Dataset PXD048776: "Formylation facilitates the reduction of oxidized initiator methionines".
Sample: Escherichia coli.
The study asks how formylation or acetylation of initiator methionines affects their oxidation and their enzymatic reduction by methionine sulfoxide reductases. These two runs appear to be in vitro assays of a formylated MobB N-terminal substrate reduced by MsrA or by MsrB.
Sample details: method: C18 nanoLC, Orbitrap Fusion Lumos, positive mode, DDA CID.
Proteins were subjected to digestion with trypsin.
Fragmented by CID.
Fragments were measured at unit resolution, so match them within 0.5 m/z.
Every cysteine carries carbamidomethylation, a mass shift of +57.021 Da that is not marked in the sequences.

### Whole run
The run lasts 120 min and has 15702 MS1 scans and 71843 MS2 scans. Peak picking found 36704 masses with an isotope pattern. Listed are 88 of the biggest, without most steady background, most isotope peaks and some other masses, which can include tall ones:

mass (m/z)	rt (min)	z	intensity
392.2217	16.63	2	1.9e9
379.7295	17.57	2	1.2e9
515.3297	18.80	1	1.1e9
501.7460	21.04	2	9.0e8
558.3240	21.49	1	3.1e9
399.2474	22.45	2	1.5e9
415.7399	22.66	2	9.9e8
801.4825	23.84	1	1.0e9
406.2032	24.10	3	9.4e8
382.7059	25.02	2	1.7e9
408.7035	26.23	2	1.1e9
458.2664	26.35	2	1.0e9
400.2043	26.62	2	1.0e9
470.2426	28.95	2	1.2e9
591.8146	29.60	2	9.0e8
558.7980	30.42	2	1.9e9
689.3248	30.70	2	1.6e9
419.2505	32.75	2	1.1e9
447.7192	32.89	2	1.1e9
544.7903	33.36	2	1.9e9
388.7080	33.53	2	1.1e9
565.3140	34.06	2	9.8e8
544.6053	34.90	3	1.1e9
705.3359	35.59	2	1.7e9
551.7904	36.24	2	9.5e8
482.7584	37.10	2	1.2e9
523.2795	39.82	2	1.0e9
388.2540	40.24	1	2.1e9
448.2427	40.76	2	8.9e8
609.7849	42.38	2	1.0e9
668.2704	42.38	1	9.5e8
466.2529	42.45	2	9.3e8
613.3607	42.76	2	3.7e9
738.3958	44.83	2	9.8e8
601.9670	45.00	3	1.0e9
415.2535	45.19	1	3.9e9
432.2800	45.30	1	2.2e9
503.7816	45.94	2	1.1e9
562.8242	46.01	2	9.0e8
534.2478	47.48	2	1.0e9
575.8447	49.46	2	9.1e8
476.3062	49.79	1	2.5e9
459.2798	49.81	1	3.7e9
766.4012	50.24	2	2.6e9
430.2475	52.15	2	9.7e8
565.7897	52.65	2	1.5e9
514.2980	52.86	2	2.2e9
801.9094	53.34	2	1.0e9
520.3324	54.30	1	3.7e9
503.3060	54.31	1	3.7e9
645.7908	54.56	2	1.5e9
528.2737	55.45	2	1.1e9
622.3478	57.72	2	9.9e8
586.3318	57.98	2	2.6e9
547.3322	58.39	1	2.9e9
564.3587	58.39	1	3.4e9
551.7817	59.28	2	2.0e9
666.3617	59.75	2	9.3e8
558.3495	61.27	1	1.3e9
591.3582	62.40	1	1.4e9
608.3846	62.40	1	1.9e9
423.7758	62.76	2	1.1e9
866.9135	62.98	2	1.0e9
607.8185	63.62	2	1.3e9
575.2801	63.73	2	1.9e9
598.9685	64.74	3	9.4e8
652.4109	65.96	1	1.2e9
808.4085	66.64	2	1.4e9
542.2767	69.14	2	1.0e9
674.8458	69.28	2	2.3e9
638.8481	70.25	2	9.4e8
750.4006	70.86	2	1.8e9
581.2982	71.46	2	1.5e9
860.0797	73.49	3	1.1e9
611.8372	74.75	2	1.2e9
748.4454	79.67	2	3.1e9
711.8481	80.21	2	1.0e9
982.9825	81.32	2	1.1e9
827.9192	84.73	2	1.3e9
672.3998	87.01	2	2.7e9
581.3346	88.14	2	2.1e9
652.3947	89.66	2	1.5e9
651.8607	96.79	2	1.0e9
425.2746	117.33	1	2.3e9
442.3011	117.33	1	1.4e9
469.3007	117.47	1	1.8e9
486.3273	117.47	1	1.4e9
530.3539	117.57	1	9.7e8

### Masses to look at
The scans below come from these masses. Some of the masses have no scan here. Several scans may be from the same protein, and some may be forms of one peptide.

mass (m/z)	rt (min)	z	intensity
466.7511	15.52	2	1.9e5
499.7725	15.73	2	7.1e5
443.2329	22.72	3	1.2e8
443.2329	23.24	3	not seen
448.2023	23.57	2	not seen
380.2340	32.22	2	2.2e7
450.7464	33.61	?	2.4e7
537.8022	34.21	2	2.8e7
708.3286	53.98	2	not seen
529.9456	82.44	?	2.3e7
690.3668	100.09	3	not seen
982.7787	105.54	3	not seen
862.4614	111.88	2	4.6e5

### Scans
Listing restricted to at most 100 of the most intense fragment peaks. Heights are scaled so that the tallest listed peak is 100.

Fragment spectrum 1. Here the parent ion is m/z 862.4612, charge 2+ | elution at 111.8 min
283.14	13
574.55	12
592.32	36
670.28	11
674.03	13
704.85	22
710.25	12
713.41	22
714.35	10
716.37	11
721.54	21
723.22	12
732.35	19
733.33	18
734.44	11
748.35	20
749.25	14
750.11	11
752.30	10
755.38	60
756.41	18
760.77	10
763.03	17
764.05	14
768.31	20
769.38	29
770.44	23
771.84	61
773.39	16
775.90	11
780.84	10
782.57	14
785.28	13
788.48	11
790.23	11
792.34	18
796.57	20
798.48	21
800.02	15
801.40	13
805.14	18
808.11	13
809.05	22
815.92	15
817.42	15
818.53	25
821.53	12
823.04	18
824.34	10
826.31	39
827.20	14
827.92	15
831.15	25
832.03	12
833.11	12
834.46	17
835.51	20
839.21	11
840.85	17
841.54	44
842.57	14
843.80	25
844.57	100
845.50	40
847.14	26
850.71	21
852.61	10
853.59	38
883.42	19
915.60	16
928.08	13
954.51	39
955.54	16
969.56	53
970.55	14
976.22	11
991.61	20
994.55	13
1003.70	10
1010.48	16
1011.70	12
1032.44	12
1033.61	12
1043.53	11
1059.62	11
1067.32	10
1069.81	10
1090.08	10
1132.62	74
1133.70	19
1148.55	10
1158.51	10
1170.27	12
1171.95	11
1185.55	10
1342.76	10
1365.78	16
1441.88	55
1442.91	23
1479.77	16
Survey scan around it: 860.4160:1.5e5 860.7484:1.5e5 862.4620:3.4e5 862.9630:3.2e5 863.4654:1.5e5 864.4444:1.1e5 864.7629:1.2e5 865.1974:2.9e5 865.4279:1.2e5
Call: AITIEELAQYPLVTY, very strong
From: HTH-type transcriptional regulator CysB (cysB, P0A9F5)
Matched peaks: 283.14 y2; 592.32 y5; 755.38 y6; 883.42 y7; 954.51 y8; 841.54 b8; 969.56 b9; 1132.62 b10; 1342.76 b12; 1441.88 b13; 853.59 p-H2O++; 756.41 y6 isotope; 842.57 b8 isotope; 955.54 y8 isotope; 970.55 b9 isotope; 1133.70 b10 isotope; 1442.91 b13 isotope

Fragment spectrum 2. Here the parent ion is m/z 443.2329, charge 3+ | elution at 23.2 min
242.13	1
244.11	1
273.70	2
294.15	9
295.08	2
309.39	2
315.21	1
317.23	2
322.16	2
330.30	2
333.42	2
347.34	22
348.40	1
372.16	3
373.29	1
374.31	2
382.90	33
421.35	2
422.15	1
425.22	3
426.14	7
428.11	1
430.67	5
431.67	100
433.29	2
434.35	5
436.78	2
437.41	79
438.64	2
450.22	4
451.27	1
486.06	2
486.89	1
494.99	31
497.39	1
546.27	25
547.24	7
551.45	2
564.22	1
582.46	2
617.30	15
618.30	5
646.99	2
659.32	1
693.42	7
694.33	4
Call: EPIKNEANN[Deamidated]GLK, moderate; else EPIKNEAN[Deamidated]NGLK, very weak
From: Peptidyl-prolyl cis-trans isomerase B (ppiB, P23869)
Matched peaks (best match): 546.27 y5; 617.30 y6; 309.39 y6++; 430.67 y8++; 494.99 y9++; 551.45 y10++; 322.16 b3-H2O; 450.22 b4-H2O; 347.34 b6-H2O++; 382.90 b7-H2O++; 437.41 p-H2O+++; 451.27 b4-H2O isotope; 547.24 y5 isotope; 618.30 y6 isotope

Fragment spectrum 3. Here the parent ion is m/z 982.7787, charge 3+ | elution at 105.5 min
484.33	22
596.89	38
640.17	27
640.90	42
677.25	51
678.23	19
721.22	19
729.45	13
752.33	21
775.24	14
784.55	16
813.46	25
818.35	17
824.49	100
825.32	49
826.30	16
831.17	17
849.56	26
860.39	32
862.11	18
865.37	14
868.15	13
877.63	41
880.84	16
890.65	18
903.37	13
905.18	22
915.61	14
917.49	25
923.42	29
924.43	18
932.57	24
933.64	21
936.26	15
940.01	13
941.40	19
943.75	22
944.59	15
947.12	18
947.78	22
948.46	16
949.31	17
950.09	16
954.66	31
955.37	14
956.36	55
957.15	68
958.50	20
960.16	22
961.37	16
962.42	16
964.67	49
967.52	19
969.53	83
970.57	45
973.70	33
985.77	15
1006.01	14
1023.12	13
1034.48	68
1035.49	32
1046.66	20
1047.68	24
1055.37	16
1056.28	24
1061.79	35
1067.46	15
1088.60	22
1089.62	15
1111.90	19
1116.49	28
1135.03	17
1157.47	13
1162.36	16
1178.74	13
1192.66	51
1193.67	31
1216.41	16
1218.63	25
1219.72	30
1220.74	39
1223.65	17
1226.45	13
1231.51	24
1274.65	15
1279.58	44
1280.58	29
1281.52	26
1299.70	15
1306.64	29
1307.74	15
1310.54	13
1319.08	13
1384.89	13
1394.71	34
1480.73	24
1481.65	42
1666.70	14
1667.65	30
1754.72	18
Call: YPEDELASEPWYSVSPGDVFPEEFR as its M+1 isotope, strong
From: Isocitrate dehydrogenase kinase/phosphatase (aceK, Q8X607)
Matched peaks: 677.25 y5; 824.49 y6; 923.42 y7; 1192.66 y10; 596.89 y10++; 1279.58 y11; 956.36 y16++; 818.35 b7; 1034.48 b9; 1480.73 b12; 784.55 b13++; 1666.70 b14; 877.63 b15++; 954.66 b17++; 1061.79 b19++; 1135.03 b20++; 729.45 b6-H2O; 678.23 y5 isotope; 825.32 y6 isotope; 924.43 y7 isotope; 1035.49 b9 isotope; 1193.67 y10 isotope; 1280.58 y11 isotope

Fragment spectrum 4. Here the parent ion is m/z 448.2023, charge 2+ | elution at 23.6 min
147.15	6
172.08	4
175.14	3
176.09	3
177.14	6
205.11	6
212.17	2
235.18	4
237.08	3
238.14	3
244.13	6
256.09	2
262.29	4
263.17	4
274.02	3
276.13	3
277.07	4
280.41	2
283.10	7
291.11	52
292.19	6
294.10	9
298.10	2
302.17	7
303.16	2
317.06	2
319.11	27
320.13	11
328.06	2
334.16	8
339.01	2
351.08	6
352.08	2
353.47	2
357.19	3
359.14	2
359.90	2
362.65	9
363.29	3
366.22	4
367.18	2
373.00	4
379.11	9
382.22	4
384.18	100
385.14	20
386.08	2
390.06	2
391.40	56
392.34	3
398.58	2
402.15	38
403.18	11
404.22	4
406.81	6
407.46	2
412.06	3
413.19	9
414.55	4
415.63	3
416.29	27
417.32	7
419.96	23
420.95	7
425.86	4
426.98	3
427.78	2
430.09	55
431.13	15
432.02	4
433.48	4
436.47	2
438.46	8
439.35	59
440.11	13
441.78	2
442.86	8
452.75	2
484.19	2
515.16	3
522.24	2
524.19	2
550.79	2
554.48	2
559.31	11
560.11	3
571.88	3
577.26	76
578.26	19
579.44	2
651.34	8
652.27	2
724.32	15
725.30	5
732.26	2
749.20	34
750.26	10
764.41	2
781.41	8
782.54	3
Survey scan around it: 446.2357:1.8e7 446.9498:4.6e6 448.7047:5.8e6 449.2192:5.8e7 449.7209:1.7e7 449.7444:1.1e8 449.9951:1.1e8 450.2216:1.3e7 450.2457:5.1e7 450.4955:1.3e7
Call: GGGFEPGM[Oxidation]K, very strong
From: Peptidyl-prolyl cis-trans isomerase B (ppiB, P23869)
Matched peaks: 147.15 y1; 294.10 y2; 351.08 y3; 577.26 y5; 724.32 y6; 362.65 y6++; 781.41 y7; 391.40 y7++; 419.96 y8++; 172.08 b3; 319.11 b4; 749.20 b8; 276.13 y2-H2O; 277.07 y2-NH3; 334.16 y3-NH3; 559.31 y5-H2O; 439.35 p-H2O++; 352.08 y3 isotope; 578.26 y5 isotope; 725.30 y6 isotope; 750.26 b8 isotope; 782.54 y7 isotope

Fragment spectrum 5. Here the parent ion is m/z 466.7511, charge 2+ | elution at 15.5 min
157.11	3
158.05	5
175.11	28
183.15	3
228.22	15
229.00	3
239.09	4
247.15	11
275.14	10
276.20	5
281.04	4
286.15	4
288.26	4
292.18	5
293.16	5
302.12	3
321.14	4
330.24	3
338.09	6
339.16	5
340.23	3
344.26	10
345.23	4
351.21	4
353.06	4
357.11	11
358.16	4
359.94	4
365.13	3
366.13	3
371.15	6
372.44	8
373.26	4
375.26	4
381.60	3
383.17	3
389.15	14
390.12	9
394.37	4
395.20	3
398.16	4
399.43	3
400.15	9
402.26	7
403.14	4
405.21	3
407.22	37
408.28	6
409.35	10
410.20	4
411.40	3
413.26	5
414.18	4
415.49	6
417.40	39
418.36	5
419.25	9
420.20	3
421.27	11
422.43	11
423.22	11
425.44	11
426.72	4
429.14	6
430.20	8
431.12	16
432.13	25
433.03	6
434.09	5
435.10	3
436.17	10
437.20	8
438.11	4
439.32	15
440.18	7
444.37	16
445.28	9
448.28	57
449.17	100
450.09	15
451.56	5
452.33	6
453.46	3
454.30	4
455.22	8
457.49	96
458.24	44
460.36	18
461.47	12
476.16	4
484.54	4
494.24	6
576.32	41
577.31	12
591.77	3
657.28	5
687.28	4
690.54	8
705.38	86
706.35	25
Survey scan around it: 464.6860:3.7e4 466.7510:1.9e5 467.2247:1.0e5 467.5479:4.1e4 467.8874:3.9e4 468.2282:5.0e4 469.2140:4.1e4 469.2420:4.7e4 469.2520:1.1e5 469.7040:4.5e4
Call: VKEHYTR, very strong
From: Isocitrate dehydrogenase kinase/phosphatase (aceK, Q8X607)
Matched peaks: 175.11 y1; 439.32 y3; 576.32 y4; 705.38 y5; 417.40 y6++; 228.22 b2; 357.11 b3; 494.24 b4; 657.28 b5; 157.11 y1-H2O; 421.27 y3-H2O; 457.49 p-H2O++; 577.31 y4 isotope; 706.35 y5 isotope

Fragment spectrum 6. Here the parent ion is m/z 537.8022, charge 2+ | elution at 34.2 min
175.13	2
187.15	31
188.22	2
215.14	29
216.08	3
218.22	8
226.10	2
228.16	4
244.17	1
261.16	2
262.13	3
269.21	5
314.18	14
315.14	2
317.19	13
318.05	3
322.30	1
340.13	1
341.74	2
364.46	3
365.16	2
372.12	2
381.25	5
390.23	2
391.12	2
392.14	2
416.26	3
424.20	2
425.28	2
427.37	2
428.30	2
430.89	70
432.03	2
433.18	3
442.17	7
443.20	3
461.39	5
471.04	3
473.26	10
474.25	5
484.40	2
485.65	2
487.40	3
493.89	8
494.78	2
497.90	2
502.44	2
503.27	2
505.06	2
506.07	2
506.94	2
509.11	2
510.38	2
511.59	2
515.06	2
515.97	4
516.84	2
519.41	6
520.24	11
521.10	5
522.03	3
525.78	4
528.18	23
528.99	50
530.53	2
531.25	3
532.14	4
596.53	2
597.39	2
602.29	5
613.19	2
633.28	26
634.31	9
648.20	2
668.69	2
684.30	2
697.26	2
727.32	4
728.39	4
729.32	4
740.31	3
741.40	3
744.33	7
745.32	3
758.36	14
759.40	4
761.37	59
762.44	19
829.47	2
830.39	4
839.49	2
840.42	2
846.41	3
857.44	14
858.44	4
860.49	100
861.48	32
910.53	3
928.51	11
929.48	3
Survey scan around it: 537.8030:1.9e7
Call: TLVQCGVVAK, very strong
From: Lactaldehyde reductase (fucO, P0A9S2)
Matched peaks: 218.22 y2; 317.19 y3; 416.26 y4; 473.26 y5; 633.28 y6; 761.37 y7; 860.49 y8; 430.89 y8++; 215.14 b2; 314.18 b3; 442.17 b4; 602.29 b5; 758.36 b7; 857.44 b8; 928.51 b9; 744.33 y7-NH3; 424.20 b4-H2O; 740.31 b7-H2O; 839.49 b8-H2O; 910.53 b9-H2O; 187.15 a2; 829.47 a8; 528.99 p-H2O++; 443.20 b4 isotope; 634.31 y6 isotope; 745.32 y7-NH3 isotope; 759.40 b7 isotope; 762.44 y7 isotope; 858.44 b8 isotope; 861.48 y8 isotope; 929.48 b9 isotope

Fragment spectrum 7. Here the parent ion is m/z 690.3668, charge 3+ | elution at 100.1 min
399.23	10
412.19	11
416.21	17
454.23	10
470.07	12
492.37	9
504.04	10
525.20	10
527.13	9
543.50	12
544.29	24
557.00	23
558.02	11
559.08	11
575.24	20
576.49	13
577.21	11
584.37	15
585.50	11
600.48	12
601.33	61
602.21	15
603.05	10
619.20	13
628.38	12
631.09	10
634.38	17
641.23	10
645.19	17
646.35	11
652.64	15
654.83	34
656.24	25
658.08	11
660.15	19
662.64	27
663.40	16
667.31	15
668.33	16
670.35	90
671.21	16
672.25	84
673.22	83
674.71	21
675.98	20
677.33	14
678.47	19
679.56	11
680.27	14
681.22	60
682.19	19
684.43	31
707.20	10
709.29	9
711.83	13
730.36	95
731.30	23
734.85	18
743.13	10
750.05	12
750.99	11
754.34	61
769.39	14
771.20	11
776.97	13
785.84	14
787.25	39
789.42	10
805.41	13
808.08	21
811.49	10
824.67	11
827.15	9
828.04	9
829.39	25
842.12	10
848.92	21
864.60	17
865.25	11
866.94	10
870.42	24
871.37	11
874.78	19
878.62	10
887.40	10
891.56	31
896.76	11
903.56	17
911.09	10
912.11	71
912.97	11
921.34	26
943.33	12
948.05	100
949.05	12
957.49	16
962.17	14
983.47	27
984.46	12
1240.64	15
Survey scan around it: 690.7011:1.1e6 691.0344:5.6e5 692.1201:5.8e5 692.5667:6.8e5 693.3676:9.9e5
Call: M[Oxidation]VPLNIWLEQVEGQQLR, very strong
From: Isocitrate dehydrogenase kinase/phosphatase (aceK, Q8X607)
Matched peaks: 416.21 y3; 544.29 y4; 601.33 y5; 730.36 y6; 829.39 y7; 957.49 y8; 600.48 y10++; 750.05 y12++; 912.11 y15++; 870.42 b7; 983.47 b8; 492.37 b8++; 557.00 b9++; 1240.64 b10; 670.35 b11++; 734.85 b12++; 891.56 b15++; 948.05 b16++; 399.23 y3-NH3; 667.31 b6-NH3; 754.34 b13-H2O++; 602.21 y5 isotope; 731.30 y6 isotope; 871.37 b7 isotope; 984.46 b8 isotope

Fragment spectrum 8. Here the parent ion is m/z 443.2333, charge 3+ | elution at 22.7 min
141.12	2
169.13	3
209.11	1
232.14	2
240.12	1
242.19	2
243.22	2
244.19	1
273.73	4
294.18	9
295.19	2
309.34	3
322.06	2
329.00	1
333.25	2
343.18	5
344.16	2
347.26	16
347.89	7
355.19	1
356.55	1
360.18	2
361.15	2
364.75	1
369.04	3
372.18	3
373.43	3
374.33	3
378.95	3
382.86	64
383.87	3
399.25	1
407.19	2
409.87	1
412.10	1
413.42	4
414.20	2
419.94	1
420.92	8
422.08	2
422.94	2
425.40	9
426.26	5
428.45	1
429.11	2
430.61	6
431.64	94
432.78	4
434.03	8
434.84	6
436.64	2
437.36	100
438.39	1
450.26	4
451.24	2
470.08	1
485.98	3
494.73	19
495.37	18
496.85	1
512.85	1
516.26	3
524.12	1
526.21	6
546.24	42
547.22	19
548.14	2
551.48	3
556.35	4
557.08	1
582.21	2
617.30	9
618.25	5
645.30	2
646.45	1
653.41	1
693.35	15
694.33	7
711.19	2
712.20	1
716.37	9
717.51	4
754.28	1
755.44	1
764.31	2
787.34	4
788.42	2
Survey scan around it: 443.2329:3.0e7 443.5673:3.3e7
Call: EPIKNEAN[Deamidated]NGLK, moderate; else EPIKNEANN[Deamidated]GLK, very weak
From: Peptidyl-prolyl cis-trans isomerase B (ppiB, P23869)
Matched peaks (best match): 546.24 y5; 617.30 y6; 309.34 y6++; 494.73 y9++; 551.48 y10++; 450.26 b4-H2O; 693.35 b6-H2O; 347.26 b6-H2O++; 382.86 b7-H2O++; 437.36 p-H2O+++; 451.24 b4-H2O isotope; 547.22 y5 isotope; 618.25 y6 isotope

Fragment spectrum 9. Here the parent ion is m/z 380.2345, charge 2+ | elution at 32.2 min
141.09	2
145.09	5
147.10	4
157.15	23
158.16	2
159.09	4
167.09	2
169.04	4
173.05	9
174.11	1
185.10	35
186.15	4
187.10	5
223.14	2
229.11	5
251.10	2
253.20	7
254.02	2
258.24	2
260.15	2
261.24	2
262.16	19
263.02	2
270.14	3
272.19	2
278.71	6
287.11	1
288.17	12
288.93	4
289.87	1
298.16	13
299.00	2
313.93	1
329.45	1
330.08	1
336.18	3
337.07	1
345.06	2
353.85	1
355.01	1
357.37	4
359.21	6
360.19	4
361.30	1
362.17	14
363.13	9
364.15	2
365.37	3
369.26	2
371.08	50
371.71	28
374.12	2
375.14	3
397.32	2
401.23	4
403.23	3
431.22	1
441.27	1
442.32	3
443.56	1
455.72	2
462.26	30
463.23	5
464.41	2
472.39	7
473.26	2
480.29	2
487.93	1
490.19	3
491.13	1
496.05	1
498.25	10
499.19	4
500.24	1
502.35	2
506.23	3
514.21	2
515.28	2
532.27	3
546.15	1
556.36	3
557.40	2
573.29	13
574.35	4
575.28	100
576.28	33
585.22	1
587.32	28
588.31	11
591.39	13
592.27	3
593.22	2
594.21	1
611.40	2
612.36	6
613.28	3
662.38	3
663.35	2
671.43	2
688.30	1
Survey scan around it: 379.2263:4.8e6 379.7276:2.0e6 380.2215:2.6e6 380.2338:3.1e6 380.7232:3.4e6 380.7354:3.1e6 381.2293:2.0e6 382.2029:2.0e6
Call: ALIVTDK, very strong
From: Lactaldehyde reductase (fucO, P0A9S2)
Matched peaks: 147.10 y1; 262.16 y2; 363.13 y3; 462.26 y4; 575.28 y5; 288.17 y5++; 185.10 b2; 298.16 b3; 397.32 b4; 498.25 b5; 157.15 a2; 270.14 a3; 371.08 p-H2O++; 364.15 y3 isotope; 463.23 y4 isotope; 499.19 b5 isotope; 576.28 y5 isotope

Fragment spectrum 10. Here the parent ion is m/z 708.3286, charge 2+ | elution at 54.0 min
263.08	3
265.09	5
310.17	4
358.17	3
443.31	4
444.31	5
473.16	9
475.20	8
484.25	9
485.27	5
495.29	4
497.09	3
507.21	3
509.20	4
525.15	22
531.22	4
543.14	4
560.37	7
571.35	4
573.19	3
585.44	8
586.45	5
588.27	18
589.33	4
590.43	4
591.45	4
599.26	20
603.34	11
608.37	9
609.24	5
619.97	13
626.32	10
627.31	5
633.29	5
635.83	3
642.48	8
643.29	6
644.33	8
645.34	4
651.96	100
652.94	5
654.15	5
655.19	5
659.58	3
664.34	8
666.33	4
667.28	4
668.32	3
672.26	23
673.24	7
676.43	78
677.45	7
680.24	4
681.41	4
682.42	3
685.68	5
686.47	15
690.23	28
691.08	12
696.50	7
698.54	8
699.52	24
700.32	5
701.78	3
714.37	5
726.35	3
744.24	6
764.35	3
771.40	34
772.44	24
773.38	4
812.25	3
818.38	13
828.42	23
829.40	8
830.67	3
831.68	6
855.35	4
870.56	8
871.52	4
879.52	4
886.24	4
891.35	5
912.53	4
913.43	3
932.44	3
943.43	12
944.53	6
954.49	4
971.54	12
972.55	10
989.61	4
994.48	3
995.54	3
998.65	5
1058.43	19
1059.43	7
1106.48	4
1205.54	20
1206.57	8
Call: LPFDDGVM[Oxidation]SQYK, very strong
From: Uncharacterized protein YfdI (yfdI, P76507)
Matched peaks: 310.17 y2; 525.15 y4; 672.26 y5; 771.40 y6; 828.42 y7; 943.43 y8; 1058.43 y9; 1205.54 y10; 603.34 y10++; 651.96 y11++; 358.17 b3; 473.16 b4; 588.27 b5; 645.34 b6; 891.35 b8; 1106.48 b10; 726.35 b7-H2O; 560.37 a5; 699.52 p-H2O++; 589.33 b5 isotope; 673.24 y5 isotope; 829.40 y7 isotope; 944.53 y8 isotope; 1059.43 y9 isotope; 1206.57 y10 isotope

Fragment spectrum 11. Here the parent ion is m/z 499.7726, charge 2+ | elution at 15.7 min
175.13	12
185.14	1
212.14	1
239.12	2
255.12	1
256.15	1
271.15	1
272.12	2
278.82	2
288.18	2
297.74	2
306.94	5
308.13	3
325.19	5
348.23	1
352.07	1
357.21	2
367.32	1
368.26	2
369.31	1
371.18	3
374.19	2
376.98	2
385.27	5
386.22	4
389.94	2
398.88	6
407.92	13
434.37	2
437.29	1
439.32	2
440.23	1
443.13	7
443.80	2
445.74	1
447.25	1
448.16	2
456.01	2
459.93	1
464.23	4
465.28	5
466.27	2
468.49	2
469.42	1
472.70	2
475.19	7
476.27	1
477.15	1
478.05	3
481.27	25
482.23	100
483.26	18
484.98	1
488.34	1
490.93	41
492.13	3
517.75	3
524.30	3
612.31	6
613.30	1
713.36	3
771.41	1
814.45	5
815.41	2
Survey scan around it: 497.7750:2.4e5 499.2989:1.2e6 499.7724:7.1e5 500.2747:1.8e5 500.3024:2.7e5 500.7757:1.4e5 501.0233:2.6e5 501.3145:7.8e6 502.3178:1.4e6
Call: IATTHTQAR, very strong
From: HTH-type transcriptional regulator CysB (cysB, P0A9F5) (or a close relative)
Matched peaks: 175.13 y1; 475.19 y4; 612.31 y5; 713.36 y6; 814.45 y7; 407.92 y7++; 524.30 b5; 490.93 p-H2O++; 476.27 y4 isotope; 613.30 y5 isotope; 815.41 y7 isotope

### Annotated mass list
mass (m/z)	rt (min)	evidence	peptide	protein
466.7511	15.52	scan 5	VKEHYTR	aceK
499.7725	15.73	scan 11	IATTHTQAR	cysB (or a close relative)
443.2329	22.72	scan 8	EPIKNEAN[Deamidated]NGLK (site uncertain)	ppiB
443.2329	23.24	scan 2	EPIKNEANN[Deamidated]GLK (site uncertain)	ppiB
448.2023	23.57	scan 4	GGGFEPGM[Oxidation]K	ppiB
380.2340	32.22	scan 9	ALIVTDK	fucO
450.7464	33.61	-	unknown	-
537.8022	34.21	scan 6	TLVQCGVVAK	fucO
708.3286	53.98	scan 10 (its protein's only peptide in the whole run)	LPFDDGVM[Oxidation]SQYK	yfdI (rests on one peptide)
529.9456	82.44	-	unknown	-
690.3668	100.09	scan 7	M[Oxidation]VPLNIWLEQVEGQQLR	aceK
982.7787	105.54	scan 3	YPEDELASEPWYSVSPGDVFPEEFR as its M+1 isotope	aceK
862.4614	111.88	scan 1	AITIEELAQYPLVTY	cysB

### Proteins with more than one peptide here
- Scans 1 and 11: 2 peptides of HTH-type transcriptional regulator CysB (cysB, P0A9F5). These scans cover residues 97-105 and 183-197 of its 324 residues. 1 of the peptides could also come from a close relative.
- Scans 2, 4 and 8: 2 peptides of Peptidyl-prolyl cis-trans isomerase B (ppiB, P23869). These scans cover residues 52-60 and 66-77 of its 164 residues.
- Scans 3, 5 and 7: 3 peptides of Isocitrate dehydrogenase kinase/phosphatase (aceK, Q8X607). These scans cover residues 82-88, 419-435 and 495-519 of its 578 residues.
- Scans 6 and 9: 2 peptides of Lactaldehyde reductase (fucO, P0A9S2). These scans cover residues 33-49 of its 382 residues.